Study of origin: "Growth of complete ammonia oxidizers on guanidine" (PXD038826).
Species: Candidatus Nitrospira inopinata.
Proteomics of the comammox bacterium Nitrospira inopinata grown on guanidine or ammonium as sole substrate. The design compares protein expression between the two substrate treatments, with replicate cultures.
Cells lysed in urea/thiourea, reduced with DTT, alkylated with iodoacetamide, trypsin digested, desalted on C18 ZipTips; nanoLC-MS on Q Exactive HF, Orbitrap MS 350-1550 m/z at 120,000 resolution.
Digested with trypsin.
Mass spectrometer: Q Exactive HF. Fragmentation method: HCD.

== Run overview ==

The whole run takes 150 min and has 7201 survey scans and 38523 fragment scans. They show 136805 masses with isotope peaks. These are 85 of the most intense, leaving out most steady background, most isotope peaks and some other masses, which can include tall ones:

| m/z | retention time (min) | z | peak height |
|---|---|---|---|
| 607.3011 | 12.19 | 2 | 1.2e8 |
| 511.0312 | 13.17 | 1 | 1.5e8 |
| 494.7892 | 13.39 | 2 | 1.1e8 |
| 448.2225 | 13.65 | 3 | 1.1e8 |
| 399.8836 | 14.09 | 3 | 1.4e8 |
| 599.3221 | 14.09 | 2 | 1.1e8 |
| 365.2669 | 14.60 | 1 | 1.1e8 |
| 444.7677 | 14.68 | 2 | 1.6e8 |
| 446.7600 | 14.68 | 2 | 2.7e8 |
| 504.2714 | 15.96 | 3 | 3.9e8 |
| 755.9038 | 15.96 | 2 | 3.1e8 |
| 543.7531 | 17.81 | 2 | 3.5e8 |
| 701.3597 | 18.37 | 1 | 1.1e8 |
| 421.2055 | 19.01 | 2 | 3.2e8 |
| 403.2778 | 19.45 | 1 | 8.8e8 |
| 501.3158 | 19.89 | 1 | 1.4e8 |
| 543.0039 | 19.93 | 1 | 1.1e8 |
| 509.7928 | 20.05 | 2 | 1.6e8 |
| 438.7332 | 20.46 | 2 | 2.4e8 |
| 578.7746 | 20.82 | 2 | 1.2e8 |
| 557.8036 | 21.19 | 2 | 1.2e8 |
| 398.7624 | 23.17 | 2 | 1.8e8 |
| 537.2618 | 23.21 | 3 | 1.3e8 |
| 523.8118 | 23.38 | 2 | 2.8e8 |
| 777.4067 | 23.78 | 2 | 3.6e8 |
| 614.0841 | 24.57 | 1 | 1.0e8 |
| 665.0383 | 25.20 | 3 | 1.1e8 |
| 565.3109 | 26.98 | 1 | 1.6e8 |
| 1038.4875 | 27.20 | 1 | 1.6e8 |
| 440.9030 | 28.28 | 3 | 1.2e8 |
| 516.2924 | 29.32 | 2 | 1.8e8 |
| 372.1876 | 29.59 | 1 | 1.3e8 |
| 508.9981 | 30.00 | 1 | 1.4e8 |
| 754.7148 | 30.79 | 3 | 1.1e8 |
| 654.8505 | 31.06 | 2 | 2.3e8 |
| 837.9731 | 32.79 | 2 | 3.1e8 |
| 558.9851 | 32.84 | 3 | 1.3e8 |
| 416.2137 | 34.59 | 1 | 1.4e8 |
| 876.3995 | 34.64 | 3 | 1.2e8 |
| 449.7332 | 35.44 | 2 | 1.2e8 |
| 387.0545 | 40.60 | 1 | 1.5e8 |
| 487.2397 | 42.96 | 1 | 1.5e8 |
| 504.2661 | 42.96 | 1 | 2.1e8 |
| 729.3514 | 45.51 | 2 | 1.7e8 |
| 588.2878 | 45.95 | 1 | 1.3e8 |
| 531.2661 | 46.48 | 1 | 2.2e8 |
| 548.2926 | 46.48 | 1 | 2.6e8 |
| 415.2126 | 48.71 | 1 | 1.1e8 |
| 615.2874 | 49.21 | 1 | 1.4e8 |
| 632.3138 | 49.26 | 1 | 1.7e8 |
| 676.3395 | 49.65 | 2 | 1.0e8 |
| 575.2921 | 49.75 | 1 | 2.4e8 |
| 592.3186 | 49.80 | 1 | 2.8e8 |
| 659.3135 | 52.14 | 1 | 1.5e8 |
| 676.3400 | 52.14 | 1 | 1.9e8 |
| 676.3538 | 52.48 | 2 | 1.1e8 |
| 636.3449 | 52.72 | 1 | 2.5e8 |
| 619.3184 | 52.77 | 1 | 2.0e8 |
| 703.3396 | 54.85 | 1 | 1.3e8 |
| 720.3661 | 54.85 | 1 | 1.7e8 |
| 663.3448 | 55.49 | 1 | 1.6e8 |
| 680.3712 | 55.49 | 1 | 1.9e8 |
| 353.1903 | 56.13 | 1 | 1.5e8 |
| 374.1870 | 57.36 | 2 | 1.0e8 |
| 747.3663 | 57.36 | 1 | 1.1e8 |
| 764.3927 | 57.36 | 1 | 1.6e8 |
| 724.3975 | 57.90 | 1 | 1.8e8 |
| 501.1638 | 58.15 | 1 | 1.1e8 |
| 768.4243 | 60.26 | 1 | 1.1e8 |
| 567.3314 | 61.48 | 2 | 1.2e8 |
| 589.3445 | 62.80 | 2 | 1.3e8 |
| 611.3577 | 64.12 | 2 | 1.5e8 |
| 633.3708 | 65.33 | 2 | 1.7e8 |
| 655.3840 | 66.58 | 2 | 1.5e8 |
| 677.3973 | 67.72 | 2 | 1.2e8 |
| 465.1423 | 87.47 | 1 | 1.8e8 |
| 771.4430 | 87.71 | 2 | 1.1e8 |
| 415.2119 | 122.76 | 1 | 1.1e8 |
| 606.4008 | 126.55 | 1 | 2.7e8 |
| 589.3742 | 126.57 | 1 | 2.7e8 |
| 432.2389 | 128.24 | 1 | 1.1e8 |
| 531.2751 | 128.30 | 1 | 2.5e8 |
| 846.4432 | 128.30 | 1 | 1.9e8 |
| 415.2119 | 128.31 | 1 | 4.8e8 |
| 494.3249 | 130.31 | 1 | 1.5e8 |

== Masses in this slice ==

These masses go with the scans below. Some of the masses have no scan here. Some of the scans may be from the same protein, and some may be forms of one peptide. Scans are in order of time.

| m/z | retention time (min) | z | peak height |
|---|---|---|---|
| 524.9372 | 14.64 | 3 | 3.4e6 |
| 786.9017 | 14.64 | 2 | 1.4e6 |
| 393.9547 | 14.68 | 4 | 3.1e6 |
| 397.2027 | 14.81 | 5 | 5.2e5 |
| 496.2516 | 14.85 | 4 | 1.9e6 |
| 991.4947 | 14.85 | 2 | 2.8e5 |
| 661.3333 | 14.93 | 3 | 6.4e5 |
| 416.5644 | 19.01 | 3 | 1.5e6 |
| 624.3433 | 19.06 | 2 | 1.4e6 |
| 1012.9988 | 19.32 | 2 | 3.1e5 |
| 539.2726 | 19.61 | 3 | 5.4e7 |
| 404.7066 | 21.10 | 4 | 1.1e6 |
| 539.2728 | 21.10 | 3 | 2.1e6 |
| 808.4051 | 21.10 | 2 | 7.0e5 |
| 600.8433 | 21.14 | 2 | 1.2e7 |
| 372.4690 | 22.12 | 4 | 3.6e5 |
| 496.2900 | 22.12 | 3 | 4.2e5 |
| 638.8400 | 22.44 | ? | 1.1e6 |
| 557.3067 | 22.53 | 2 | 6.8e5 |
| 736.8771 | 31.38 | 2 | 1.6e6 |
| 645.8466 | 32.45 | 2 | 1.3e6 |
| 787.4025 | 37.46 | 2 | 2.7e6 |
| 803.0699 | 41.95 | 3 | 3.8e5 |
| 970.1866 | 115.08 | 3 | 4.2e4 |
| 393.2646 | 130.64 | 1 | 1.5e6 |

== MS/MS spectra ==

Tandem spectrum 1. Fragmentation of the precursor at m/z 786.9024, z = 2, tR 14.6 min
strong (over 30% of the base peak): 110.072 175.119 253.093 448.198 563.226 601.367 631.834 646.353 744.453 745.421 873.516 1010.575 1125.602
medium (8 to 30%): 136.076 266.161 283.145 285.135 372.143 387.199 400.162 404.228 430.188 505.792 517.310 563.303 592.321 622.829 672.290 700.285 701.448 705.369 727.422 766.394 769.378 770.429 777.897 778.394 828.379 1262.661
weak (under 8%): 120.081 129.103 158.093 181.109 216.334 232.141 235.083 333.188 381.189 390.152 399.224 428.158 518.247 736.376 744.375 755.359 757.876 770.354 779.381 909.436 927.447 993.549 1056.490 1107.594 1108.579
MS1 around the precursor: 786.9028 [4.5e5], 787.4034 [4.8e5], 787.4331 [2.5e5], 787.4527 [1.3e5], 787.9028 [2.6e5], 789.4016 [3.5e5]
Peptide call: YFHDHKVEIATGR, 99%
Protein: DUF1264 domain-containing protein (NITINOP_0635, A0A0S4KR24, Candidatus Nitrospira)
Peaks accounted for: y(1) = 175.119, y(2) = 232.141, y(3) = 333.188, y(4) = 404.228, y(5) = 517.310, y(6) = 646.353, y(7) = 745.421, y(8) = 873.516, y(9) = 1010.575, y(9)^2 = 505.792, y(10) = 1125.602, y(10)^2 = 563.303, y(11) = 1262.661, y(11)^2 = 631.834, y(12)^2 = 705.369, b(3) = 448.198, b(4) = 563.226, b(5) = 700.285, b(6) = 828.379, b(7) = 927.447, b(8) = 1056.490, y(1)-NH3 = 158.093, y(4)-NH3 = 387.199, y(9)-NH3 = 993.549, y(10)-H2O = 1107.594, y(10)-NH3 = 1108.579, y(11)-H2O^2 = 622.829, b(3)-H2O = 430.188, b(7)-H2O = 909.436, a(2) = 283.145, a(5) = 672.290, precursor-H2O^2 = 777.897, precursor-NH3^2 = 778.394, internal HD = 253.093, internal HK = 266.161, internal FH = 285.135, internal DHK = 381.189, internal HDH = 390.152, internal FHD = 400.162, internal HDHK = 518.247, imm H = 110.072, imm F = 120.081, imm Y = 136.076

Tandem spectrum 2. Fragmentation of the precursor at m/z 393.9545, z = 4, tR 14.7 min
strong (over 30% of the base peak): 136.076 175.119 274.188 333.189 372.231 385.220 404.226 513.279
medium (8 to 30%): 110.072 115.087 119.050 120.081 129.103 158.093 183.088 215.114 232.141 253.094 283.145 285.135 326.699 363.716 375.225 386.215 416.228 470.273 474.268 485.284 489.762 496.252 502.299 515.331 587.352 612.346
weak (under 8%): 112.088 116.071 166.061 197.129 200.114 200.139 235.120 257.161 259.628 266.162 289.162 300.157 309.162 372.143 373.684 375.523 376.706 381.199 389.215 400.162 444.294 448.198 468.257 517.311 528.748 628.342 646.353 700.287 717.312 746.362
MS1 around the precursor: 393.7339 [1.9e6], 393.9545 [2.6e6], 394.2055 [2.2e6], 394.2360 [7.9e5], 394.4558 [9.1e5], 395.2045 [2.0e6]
The same neutral mass as scan 1, at another charge and at about the same time. Recurring here: that scan's b(3), b(5), y(1), y(2), y(3), y(4), y(5) and y(6).
Peptide call: YFHDHKVEIATGR, 99%
Protein: DUF1264 domain-containing protein (NITINOP_0635, A0A0S4KR24, Candidatus Nitrospira)
Peaks accounted for: y(1) = 175.119, y(2) = 232.141, y(3) = 333.189, y(4) = 404.226, y(5) = 517.311, y(6) = 646.353, b(3) = 448.198, b(5) = 700.287, b(8)^2 = 528.748, y(1)-NH3 = 158.093, y(2)-NH3 = 215.114, y(4)-H2O = 386.215, y(6)-H2O = 628.342, a(2) = 283.145, internal FHD = 400.162, imm H = 110.072, imm R-NH3 = 112.088, imm F = 120.081, imm Y = 136.076

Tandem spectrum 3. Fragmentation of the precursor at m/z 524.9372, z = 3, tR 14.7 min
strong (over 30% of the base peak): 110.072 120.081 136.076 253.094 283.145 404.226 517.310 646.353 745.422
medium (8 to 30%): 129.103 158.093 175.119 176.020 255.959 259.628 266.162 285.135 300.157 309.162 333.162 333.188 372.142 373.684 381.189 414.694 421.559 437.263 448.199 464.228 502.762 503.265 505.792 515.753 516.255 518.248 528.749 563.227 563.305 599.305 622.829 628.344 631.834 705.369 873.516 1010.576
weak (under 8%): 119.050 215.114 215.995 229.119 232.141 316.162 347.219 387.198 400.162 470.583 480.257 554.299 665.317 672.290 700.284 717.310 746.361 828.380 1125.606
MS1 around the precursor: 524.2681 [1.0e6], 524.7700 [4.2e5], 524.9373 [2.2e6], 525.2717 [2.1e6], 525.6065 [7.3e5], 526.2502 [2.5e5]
The same neutral mass as scan 1, in a different charge state and at about the same time. Recurring here: scan 1's y(7), y(8), y(9), y(9)^2, y(10), y(10)^2, y(11)^2 and y(12)^2.
Peptide call: YFHDHKVEIATGR, 99%
Protein: DUF1264 domain-containing protein (NITINOP_0635, A0A0S4KR24, Candidatus Nitrospira)
Peaks accounted for: y(1) = 175.119, y(2) = 232.141, y(3) = 333.188, y(4) = 404.226, y(5) = 517.310, y(6) = 646.353, y(7) = 745.422, y(8) = 873.516, y(8)^2 = 437.263, y(9) = 1010.576, y(9)^2 = 505.792, y(10) = 1125.606, y(10)^2 = 563.305, y(11)^2 = 631.834, y(11)^3 = 421.559, y(12)^2 = 705.369, y(12)^3 = 470.583, b(3) = 448.199, b(4) = 563.227, b(5) = 700.284, b(6) = 828.380, b(6)^2 = 414.694, b(7)^2 = 464.228, b(8)^2 = 528.749, y(1)-NH3 = 158.093, y(2)-NH3 = 215.114, y(3)-NH3 = 316.162, y(4)-NH3 = 387.198, y(6)-H2O = 628.344, y(10)-H2O^2 = 554.299, y(11)-H2O^2 = 622.829, a(2) = 283.145, a(5) = 672.290, internal VE = 229.119, internal HD = 253.094, internal HK = 266.162, internal FH = 285.135, internal DHK = 381.189, internal FHD = 400.162, internal DHKV = 480.257, internal HDHK = 518.248, imm H = 110.072, imm F = 120.081, imm Y = 136.076

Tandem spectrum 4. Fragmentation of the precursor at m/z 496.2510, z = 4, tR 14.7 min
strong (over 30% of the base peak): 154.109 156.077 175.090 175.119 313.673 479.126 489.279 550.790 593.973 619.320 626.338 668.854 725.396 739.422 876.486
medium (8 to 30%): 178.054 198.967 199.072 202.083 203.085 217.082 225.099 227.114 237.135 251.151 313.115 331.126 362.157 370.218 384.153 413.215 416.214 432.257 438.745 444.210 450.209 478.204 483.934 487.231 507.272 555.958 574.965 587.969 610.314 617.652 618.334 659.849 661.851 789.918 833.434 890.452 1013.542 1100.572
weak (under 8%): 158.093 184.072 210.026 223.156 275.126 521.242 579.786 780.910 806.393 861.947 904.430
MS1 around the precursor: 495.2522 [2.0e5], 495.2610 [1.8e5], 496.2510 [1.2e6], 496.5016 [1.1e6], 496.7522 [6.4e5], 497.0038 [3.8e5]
Peptide call: MAGGSEIVHSHHLHGGSIR, 99%
Protein: Plastocyanin-like domain-containing protein (NITINOP_0728, A0A0S4KMV8, Candidatus Nitrospira)
Peaks accounted for: y(1) = 175.119, y(4) = 432.257, y(5) = 489.279, y(6) = 626.338, y(6)^2 = 313.673, y(7) = 739.422, y(7)^2 = 370.218, y(8) = 876.486, y(8)^2 = 438.745, y(9) = 1013.542, y(9)^2 = 507.272, y(10) = 1100.572, y(10)^2 = 550.790, y(11)^2 = 619.320, y(11)^3 = 413.215, y(12)^2 = 668.854, y(13)^2 = 725.396, y(13)^3 = 483.934, y(14)^2 = 789.918, y(15)^2 = 833.434, y(15)^3 = 555.958, y(16)^2 = 861.947, y(16)^3 = 574.965, y(17)^2 = 890.452, y(17)^3 = 593.973, y(18)^3 = 617.652, b(2) = 203.085, b(18)^2 = 904.430, y(1)-NH3 = 158.093, y(11)-H2O^2 = 610.314, y(12)-H2O^2 = 659.849, y(14)-H2O^2 = 780.910, a(2) = 175.090, internal GGS-H2O = 184.072, internal SE-H2O = 199.072, internal GGS = 202.083, internal SE = 217.082, internal HL-CO = 223.156, internal HS = 225.099, internal VH = 237.135, internal HL = 251.151, internal HH = 275.126, internal GGSE = 331.126, internal HSH = 362.157

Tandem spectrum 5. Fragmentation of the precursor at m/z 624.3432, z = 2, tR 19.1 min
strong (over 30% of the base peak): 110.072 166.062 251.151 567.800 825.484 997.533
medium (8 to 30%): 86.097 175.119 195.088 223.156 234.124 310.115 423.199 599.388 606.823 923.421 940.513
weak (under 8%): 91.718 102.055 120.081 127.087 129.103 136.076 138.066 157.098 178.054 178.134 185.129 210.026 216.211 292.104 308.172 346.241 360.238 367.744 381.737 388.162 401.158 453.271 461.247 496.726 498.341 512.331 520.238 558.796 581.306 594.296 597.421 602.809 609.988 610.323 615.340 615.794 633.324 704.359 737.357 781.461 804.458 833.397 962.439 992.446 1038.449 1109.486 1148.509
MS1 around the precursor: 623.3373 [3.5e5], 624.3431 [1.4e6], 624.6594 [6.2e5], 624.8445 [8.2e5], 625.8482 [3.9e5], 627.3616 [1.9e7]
Peptide call: IHGDPETPILR, 99%
Protein: Plastocyanin-like domain-containing protein (NITINOP_0728, A0A0S4KMV8, Candidatus Nitrospira)
Peaks accounted for: y(1) = 175.119, y(4) = 498.341, y(5) = 599.388, y(7) = 825.484, y(8) = 940.513, y(9) = 997.533, y(10)^2 = 567.800, b(2) = 251.151, b(3) = 308.172, b(4) = 423.199, y(10)-H2O^2 = 558.796, a(2) = 223.156, precursor-H2O^2 = 615.340, internal HG = 195.088, internal HGD = 310.115, imm L/I = 86.097, imm E = 102.055, imm H = 110.072

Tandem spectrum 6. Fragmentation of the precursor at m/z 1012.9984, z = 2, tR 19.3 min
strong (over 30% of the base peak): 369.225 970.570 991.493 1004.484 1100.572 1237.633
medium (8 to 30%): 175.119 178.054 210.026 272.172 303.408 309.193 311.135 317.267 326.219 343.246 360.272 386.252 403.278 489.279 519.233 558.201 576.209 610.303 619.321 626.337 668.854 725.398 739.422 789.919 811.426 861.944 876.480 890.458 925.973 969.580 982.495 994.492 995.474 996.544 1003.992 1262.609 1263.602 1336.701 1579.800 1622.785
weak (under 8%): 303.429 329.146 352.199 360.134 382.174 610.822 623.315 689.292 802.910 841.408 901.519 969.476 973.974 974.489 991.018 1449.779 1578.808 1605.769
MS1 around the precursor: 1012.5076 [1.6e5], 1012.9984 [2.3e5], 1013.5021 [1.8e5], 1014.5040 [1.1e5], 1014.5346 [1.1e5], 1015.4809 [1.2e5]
Relative to scan 4, this peptide measures about 43.01 Da heavier. The peaks in common include scan 4's y(8), y(10), y(11)^2, y(12)^2, y(13)^2, y(14)^2, y(16)^2 and y(17)^2.
Peptide call: (carb)-MAGGSEIVHSHHLHGGSIR, 85%
Protein: Plastocyanin-like domain-containing protein (NITINOP_0728, A0A0S4KMV8, Candidatus Nitrospira)
Peaks accounted for: y(1) = 175.119, y(5) = 489.279, y(6) = 626.337, y(7) = 739.422, y(8) = 876.480, y(10) = 1100.572, y(11) = 1237.633, y(11)^2 = 619.321, y(12) = 1336.701, y(12)^2 = 668.854, y(13) = 1449.779, y(13)^2 = 725.398, y(14)^2 = 789.919, y(16)^2 = 861.944, y(17)^2 = 890.458, y(18)^2 = 925.973, b(4) = 360.134, b(6) = 576.209, b(7) = 689.292, b(6)-H2O = 558.201, precursor-H2O^2 = 1003.992, precursor-NH3^2 = 1004.484

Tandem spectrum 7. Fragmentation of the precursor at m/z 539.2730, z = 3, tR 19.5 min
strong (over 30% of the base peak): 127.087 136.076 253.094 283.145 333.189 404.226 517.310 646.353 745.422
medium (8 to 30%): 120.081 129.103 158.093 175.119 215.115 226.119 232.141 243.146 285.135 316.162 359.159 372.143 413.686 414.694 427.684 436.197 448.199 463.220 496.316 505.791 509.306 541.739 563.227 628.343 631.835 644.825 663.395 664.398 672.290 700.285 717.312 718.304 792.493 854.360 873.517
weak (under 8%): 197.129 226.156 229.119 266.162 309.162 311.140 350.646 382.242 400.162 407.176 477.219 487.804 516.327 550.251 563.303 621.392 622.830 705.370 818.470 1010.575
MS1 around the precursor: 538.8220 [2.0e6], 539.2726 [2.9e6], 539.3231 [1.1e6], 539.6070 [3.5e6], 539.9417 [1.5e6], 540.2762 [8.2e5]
Relative to scan 1, the neutral mass is about 43.01 Da heavier. Recurring here: that scan's y(6), y(7), y(8), y(9), y(9)^2, y(10)^2, y(11)^2 and y(12)^2.
Peptide call: (carb)-YFHDHKVEIATGR, 80%
Protein: DUF1264 domain-containing protein (NITINOP_0635, A0A0S4KR24, Candidatus Nitrospira), if the peptide is right
Peaks accounted for: y(1) = 175.119, y(2) = 232.141, y(3) = 333.189, y(4) = 404.226, y(5) = 517.310, y(6) = 646.353, y(7) = 745.422, y(8) = 873.517, y(9) = 1010.575, y(9)^2 = 505.791, y(10)^2 = 563.303, y(11)^2 = 631.835, y(12)^2 = 705.370, b(6)^2 = 436.197, b(8)^2 = 550.251, y(1)-NH3 = 158.093, y(2)-NH3 = 215.115, y(3)-NH3 = 316.162, y(6)-H2O = 628.343, y(11)-H2O^2 = 622.830, b(6)-NH3 = 854.360, b(6)-NH3^2 = 427.684, b(7)-NH3^2 = 477.219, b(8)-NH3^2 = 541.739, internal VE = 229.119, internal HD = 253.094, internal HK = 266.162, internal FH = 285.135, internal FHD = 400.162, imm F = 120.081, imm Y = 136.076

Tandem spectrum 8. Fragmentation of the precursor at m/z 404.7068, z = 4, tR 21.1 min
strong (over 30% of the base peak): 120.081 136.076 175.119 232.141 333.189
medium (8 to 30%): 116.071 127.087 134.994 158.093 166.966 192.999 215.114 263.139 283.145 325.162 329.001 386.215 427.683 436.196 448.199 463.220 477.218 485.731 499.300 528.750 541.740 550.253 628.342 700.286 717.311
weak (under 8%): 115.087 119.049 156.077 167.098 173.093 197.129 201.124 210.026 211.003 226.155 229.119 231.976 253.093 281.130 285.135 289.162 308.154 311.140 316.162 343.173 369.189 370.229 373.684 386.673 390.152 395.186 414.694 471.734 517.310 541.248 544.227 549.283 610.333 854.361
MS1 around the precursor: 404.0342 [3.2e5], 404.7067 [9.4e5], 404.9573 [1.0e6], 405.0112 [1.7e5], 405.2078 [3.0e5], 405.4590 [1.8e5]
Compared with scan 1, the neutral mass is about 43.01 Da heavier. Recurring here: that scan's b(3), b(5), y(1), y(2), y(3) and y(5).
Peptide call: YFHDHK(carb)VEIATGR, 90%
Protein: DUF1264 domain-containing protein (NITINOP_0635, A0A0S4KR24, Candidatus Nitrospira)
Peaks accounted for: y(1) = 175.119, y(2) = 232.141, y(3) = 333.189, y(3)^2 = 167.098, y(5) = 517.310, b(2) = 311.140, b(3) = 448.199, b(5) = 700.286, b(6)^2 = 436.196, b(7)^2 = 485.731, b(8)^2 = 550.253, y(1)-NH3 = 158.093, y(2)-NH3 = 215.114, y(3)-NH3 = 316.162, y(4)-H2O = 386.215, y(5)-H2O = 499.300, y(6)-H2O = 628.342, b(6)-NH3 = 854.361, b(6)-NH3^2 = 427.683, b(7)-NH3^2 = 477.218, b(8)-H2O^2 = 541.248, b(8)-NH3^2 = 541.740, a(2) = 283.145, internal AT = 173.093, internal VE-CO = 201.124, internal VE = 229.119, internal HD = 253.093, internal FH = 285.135, internal HDH = 390.152, imm F = 120.081, imm Y = 136.076

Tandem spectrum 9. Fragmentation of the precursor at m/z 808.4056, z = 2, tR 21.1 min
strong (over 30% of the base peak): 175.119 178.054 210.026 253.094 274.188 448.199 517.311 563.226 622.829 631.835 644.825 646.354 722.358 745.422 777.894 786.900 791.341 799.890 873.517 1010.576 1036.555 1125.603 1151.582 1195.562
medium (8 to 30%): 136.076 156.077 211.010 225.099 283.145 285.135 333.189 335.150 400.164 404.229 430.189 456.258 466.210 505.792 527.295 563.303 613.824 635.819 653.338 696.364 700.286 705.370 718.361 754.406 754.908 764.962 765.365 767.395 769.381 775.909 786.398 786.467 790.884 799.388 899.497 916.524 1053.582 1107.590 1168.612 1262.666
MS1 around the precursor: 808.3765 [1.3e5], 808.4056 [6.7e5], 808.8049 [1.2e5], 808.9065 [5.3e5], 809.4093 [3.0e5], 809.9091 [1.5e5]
The same neutral mass as scan 8, at another charge and at about the same time. Shared peaks include that scan's b(3), b(5), y(1), y(3) and y(5).
Peptide call: YFHDHK(carb)VEIATGR, 90%
Protein: DUF1264 domain-containing protein (NITINOP_0635, A0A0S4KR24, Candidatus Nitrospira)
Peaks accounted for: y(1) = 175.119, y(3) = 333.189, y(4) = 404.229, y(5) = 517.311, y(6) = 646.354, y(7) = 745.422, y(8) = 916.524, y(9) = 1053.582, y(9)^2 = 527.295, y(10) = 1168.612, y(11)^2 = 653.338, b(3) = 448.199, b(4) = 563.226, b(5) = 700.286, y(8)-NH3 = 899.497, y(9)-NH3 = 1036.555, y(10)-NH3 = 1151.582, y(11)-NH3^2 = 644.825, y(12)-NH3^2 = 718.361, b(3)-H2O = 430.189, b(9)-NH3 = 1195.562, a(2) = 283.145, precursor-NH3^2 = 799.890, internal FHD = 400.164, imm Y = 136.076

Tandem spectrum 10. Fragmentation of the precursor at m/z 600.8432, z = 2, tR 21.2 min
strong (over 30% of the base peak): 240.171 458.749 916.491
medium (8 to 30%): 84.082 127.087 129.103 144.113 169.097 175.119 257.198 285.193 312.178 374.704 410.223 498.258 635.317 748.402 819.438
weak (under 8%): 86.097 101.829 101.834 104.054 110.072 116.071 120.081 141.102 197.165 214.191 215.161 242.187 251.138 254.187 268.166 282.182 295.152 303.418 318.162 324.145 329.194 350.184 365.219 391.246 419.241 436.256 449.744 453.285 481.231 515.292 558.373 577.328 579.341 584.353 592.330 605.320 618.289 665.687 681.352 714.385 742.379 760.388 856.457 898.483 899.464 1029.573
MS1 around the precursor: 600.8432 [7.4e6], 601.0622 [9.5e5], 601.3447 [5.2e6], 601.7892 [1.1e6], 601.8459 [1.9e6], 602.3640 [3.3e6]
Peptide call: K(carb)LPAIHWHR, 70%; else (carb)-KLPAIHWHR, 20%
Protein: DUF1264 domain-containing protein (NITINOP_0635, A0A0S4KR24, Candidatus Nitrospira)
Peaks accounted for (top candidate): y(1) = 175.119, y(2) = 312.178, y(3) = 498.258, y(4) = 635.317, y(4)^2 = 318.162, y(5) = 748.402, y(5)^2 = 374.704, y(6) = 819.438, y(6)^2 = 410.223, y(7) = 916.491, y(7)^2 = 458.749, y(8) = 1029.573, y(8)^2 = 515.292, b(2) = 285.193, b(4) = 453.285, y(2)-NH3 = 295.152, y(3)-NH3 = 481.231, y(4)-NH3 = 618.289, y(7)-NH3 = 899.464, b(2)-NH3 = 268.166, b(3)-NH3 = 365.219, b(4)-NH3 = 436.256, a(1) = 144.113, a(2) = 257.198, precursor-NH3^2 = 592.330, internal PA-CO = 141.102, internal PA = 169.097, internal LPA = 282.182, internal HW = 324.145, internal PAIH = 419.241, internal PAIHW = 605.320, internal PAIHWH = 742.379, imm L/I = 86.097, imm H = 110.072

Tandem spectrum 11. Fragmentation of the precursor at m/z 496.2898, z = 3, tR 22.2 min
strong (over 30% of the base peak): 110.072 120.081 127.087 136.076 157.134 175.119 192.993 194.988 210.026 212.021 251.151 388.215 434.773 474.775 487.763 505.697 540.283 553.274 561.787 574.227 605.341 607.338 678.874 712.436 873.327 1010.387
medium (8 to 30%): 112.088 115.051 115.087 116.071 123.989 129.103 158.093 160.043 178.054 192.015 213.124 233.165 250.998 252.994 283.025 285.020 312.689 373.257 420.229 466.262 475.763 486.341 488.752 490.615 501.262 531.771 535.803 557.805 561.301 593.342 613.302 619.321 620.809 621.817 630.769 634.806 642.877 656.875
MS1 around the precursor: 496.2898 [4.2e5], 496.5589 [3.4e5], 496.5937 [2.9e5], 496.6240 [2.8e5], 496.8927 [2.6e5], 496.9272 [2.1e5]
Peptide call: LFRSDRPELVVR, 99%
Protein: Uncharacterized protein (NITINOP_1320, A0A0S4KPL8, Candidatus Nitrospira)
Peaks accounted for: y(1) = 175.119, y(3) = 373.257, y(4) = 486.341, y(6) = 712.436, y(7)^2 = 434.773, y(9)^2 = 535.803, b(5) = 619.321, b(6)^2 = 388.215, b(8)^2 = 501.262, b(9)^2 = 557.805, b(10)^2 = 607.338, b(11)^2 = 656.875, y(1)-NH3 = 158.093, y(10)-NH3^2 = 605.341, y(11)-NH3^2 = 678.874, a(2) = 233.165, precursor-NH3^3 = 490.615, imm R-NH3 = 112.088, imm F = 120.081

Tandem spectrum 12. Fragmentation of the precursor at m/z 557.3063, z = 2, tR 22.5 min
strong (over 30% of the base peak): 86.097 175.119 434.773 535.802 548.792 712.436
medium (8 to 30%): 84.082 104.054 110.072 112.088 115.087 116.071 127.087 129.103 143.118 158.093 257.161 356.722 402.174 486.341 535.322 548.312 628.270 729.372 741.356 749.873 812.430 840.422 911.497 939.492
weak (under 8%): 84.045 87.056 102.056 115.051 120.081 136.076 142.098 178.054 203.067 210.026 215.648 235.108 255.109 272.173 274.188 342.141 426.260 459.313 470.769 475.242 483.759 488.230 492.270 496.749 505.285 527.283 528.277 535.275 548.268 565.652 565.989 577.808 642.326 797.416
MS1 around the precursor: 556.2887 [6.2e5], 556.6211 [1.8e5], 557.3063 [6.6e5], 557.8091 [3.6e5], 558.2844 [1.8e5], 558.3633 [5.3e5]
Compared with scan 11, this peptide measures about 373.25 Da lighter. Shared peaks include that scan's y(1), y(4), y(6) and y(7)^2.
Peptide call: (carb)-SDRPELVVR, 75%
Protein: Uncharacterized protein (NITINOP_1320, A0A0S4KPL8, Candidatus Nitrospira), if the peptide is right
Peaks accounted for: y(1) = 175.119, y(2) = 274.188, y(4) = 486.341, y(6) = 712.436, y(6)^2 = 356.722, y(7)^2 = 434.773, b(3) = 402.174, b(5) = 628.270, b(6) = 741.356, b(7) = 840.422, b(8) = 939.492, y(1)-NH3 = 158.093, y(2)-NH3 = 257.161, y(7)-NH3^2 = 426.260, a(7) = 812.430, a(8) = 911.497, precursor-NH3^2 = 548.792, imm E-H2O = 84.045, imm L/I = 86.097, imm E = 102.056, imm R-NH3 = 112.088

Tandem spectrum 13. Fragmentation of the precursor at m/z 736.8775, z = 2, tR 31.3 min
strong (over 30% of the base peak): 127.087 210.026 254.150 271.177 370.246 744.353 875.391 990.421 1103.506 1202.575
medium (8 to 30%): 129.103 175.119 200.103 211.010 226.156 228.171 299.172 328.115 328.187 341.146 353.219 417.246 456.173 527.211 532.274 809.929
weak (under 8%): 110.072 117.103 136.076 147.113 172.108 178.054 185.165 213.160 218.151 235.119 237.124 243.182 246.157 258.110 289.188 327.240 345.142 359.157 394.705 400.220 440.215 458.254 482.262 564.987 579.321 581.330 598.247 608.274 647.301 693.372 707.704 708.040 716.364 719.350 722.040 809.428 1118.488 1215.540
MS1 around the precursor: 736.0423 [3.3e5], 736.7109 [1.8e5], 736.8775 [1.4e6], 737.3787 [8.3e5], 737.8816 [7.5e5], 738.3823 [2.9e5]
Peptide call: VK(carb)VLDMPDDQAAK, 90%
Protein: DUF1264 domain-containing protein (NITINOP_0635, A0A0S4KR24, Candidatus Nitrospira)
Peaks accounted for: y(1) = 147.113, y(2) = 218.151, y(3) = 289.188, y(4) = 417.246, y(5) = 532.274, y(6) = 647.301, y(7) = 744.353, y(8) = 875.391, y(9) = 990.421, y(10) = 1103.506, y(11) = 1202.575, b(2) = 271.177, b(3) = 370.246, y(1)-H2O = 129.103, y(4)-NH3 = 400.220, b(2)-NH3 = 254.150, b(3)-NH3 = 353.219, b(5)-NH3 = 581.330, b(7)-NH3 = 809.428, a(2) = 243.182, internal QA-CO = 172.108, internal VL-CO = 185.165, internal QA = 200.103, internal VL = 213.160, internal PDD = 328.115, internal VLD = 328.187, internal PDDQ = 456.173, internal PDDQA = 527.211, internal PDDQAA = 598.247

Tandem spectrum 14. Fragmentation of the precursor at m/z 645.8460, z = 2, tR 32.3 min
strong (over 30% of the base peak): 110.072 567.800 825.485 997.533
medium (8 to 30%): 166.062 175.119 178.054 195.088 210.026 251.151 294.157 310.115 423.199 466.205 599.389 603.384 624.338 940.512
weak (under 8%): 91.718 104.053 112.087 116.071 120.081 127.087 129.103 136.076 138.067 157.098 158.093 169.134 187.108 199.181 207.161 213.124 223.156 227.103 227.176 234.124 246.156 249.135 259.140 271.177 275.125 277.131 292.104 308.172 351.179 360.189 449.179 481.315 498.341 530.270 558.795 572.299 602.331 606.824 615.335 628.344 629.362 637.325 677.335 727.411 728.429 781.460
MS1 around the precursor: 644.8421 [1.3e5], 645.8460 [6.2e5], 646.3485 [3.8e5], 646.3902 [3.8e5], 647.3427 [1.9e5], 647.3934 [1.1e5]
Compared with scan 5, the neutral mass is about 43.01 Da heavier. Shared peaks include scan 5's y(1), y(4), y(5), y(7), y(8), y(9) and y(10)^2. Moved by the same mass: that scan's b(2) to 294.157, b(3) to 351.179, b(4) to 466.205.
Peptide call: (carb)-IHGDPETPILR, 85%
Protein: Plastocyanin-like domain-containing protein (NITINOP_0728, A0A0S4KMV8, Candidatus Nitrospira)
Peaks accounted for: y(1) = 175.119, y(4) = 498.341, y(5) = 599.389, y(6) = 728.429, y(7) = 825.485, y(8) = 940.512, y(9) = 997.533, y(10)^2 = 567.800, b(1) = 157.098, b(2) = 294.157, b(3) = 351.179, b(4) = 466.205, b(10)^2 = 558.795, y(1)-NH3 = 158.093, y(2)-NH3 = 271.177, y(4)-NH3 = 481.315, a(1) = 129.103, internal HG = 195.088, internal IL-CO = 199.181, internal PE = 227.103, internal IL = 227.176, internal HGD = 310.115, imm H = 110.072, imm R-NH3 = 112.087

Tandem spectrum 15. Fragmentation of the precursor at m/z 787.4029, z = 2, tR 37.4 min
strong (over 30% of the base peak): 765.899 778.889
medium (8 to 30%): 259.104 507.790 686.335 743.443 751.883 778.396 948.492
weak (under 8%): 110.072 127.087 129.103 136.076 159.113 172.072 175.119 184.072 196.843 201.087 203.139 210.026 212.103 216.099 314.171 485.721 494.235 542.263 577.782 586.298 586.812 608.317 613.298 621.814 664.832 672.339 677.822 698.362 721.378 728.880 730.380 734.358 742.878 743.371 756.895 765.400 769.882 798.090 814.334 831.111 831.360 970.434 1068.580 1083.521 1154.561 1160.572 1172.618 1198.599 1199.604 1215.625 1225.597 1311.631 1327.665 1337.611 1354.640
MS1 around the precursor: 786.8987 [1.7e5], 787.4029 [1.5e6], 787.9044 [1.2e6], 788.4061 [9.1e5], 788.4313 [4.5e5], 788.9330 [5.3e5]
Peptide call: unknown

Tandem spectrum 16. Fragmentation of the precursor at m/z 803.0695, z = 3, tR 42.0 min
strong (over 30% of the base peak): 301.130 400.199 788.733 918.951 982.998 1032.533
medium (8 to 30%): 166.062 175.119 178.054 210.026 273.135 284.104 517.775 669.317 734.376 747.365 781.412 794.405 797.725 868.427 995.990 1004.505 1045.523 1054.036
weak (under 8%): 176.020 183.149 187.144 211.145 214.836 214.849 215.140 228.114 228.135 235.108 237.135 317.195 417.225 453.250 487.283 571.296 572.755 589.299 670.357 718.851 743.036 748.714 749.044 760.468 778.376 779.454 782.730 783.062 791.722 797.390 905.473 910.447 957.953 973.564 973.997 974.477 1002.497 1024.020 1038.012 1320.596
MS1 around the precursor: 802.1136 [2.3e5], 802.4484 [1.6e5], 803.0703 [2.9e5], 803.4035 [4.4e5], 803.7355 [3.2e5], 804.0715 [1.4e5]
Peptide call: YHVK(carb)TELGVGMDEVGRFEAAR, 90%
Protein: Plastocyanin-like domain-containing protein (NITINOP_0728, A0A0S4KMV8, Candidatus Nitrospira)
Peaks accounted for: y(1) = 175.119, y(3) = 317.195, y(8)^2 = 453.250, y(9)^2 = 517.775, y(12)^2 = 669.317, y(13)^2 = 718.851, y(14)^2 = 747.365, y(16)^2 = 868.427, y(17)^2 = 918.951, y(18)^2 = 1004.505, y(19)^2 = 1054.036, y(20)^3 = 748.714, b(2) = 301.130, b(3) = 400.199, b(4) = 571.296, y(12)-NH3 = 1320.596, y(17)-NH3^2 = 910.447, y(18)-NH3^2 = 995.990, y(19)-NH3^2 = 1045.523, a(2) = 273.135, precursor-NH3^3 = 797.390, internal HV = 237.135, y(20)^3 M+1 = 749.044, precursor-NH3^3 M+1 = 797.725

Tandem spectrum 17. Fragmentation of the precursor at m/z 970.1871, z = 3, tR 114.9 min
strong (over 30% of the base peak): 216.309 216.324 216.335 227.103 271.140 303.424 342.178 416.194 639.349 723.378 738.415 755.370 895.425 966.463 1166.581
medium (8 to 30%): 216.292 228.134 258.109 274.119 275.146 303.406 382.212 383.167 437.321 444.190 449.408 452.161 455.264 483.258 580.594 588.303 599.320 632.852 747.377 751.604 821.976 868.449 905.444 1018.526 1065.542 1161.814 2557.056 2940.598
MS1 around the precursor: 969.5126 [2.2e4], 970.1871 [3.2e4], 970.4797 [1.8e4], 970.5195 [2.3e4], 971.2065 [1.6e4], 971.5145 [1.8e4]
Peptide call: unassigned

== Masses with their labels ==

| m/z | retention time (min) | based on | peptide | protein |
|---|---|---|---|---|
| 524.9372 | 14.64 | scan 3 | YFHDHKVEIATGR | DUF1264 domain-containing protein (A0A0S4KR24) |
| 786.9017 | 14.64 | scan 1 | YFHDHKVEIATGR | DUF1264 domain-containing protein (A0A0S4KR24) |
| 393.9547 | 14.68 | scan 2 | YFHDHKVEIATGR | DUF1264 domain-containing protein (A0A0S4KR24) |
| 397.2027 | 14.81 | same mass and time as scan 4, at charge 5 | MAGGSEIVHSHHLHGGSIR | Plastocyanin-like domain-containing protein (A0A0S4KMV8) |
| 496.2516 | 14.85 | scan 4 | MAGGSEIVHSHHLHGGSIR | Plastocyanin-like domain-containing protein (A0A0S4KMV8) |
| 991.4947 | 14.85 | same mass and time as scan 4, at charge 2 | MAGGSEIVHSHHLHGGSIR | Plastocyanin-like domain-containing protein (A0A0S4KMV8) |
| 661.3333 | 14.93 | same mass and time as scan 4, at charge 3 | MAGGSEIVHSHHLHGGSIR | Plastocyanin-like domain-containing protein (A0A0S4KMV8) |
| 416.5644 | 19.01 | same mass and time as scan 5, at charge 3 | IHGDPETPILR | Plastocyanin-like domain-containing protein (A0A0S4KMV8) |
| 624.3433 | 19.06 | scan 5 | IHGDPETPILR | Plastocyanin-like domain-containing protein (A0A0S4KMV8) |
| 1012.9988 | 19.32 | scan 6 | (carb)-MAGGSEIVHSHHLHGGSIR | Plastocyanin-like domain-containing protein (A0A0S4KMV8) |
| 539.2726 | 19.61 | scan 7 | (carb)-YFHDHKVEIATGR (uncertain) | DUF1264 domain-containing protein (A0A0S4KR24), if the peptide is right |
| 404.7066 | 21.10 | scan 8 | YFHDHK(carb)VEIATGR | DUF1264 domain-containing protein (A0A0S4KR24) |
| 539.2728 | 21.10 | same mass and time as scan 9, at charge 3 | YFHDHK(carb)VEIATGR | DUF1264 domain-containing protein (A0A0S4KR24) |
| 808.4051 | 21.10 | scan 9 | YFHDHK(carb)VEIATGR | DUF1264 domain-containing protein (A0A0S4KR24) |
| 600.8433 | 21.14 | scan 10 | K(carb)LPAIHWHR (site uncertain) | DUF1264 domain-containing protein (A0A0S4KR24) |
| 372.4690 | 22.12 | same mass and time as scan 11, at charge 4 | LFRSDRPELVVR | Uncharacterized protein (A0A0S4KPL8) |
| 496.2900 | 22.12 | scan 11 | LFRSDRPELVVR | Uncharacterized protein (A0A0S4KPL8) |
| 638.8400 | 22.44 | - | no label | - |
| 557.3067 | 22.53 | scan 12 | (carb)-SDRPELVVR (uncertain) | Uncharacterized protein (A0A0S4KPL8), if the peptide is right |
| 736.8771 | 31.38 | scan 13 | VK(carb)VLDMPDDQAAK | DUF1264 domain-containing protein (A0A0S4KR24) |
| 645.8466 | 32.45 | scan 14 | (carb)-IHGDPETPILR | Plastocyanin-like domain-containing protein (A0A0S4KMV8) |
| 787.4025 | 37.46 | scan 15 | no label | - |
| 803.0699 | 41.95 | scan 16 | YHVK(carb)TELGVGMDEVGRFEAAR | Plastocyanin-like domain-containing protein (A0A0S4KMV8) |
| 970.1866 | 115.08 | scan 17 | no label | - |
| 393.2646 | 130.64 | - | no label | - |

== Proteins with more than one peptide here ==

- Scans 1, 2, 3, 8, 9, 10 and 13: 3 peptides of DUF1264 domain-containing protein (NITINOP_0635, A0A0S4KR24, Candidatus Nitrospira). These scans cover residues 96-130 of its 173 residues. Scan 7 may belong here too.
- Scans 4, 5, 6, 14 and 16: 3 peptides of Plastocyanin-like domain-containing protein (NITINOP_0728, A0A0S4KMV8, Candidatus Nitrospira). These scans cover residues 410-428, 858-878 and 1069-1079 of its 1587 residues.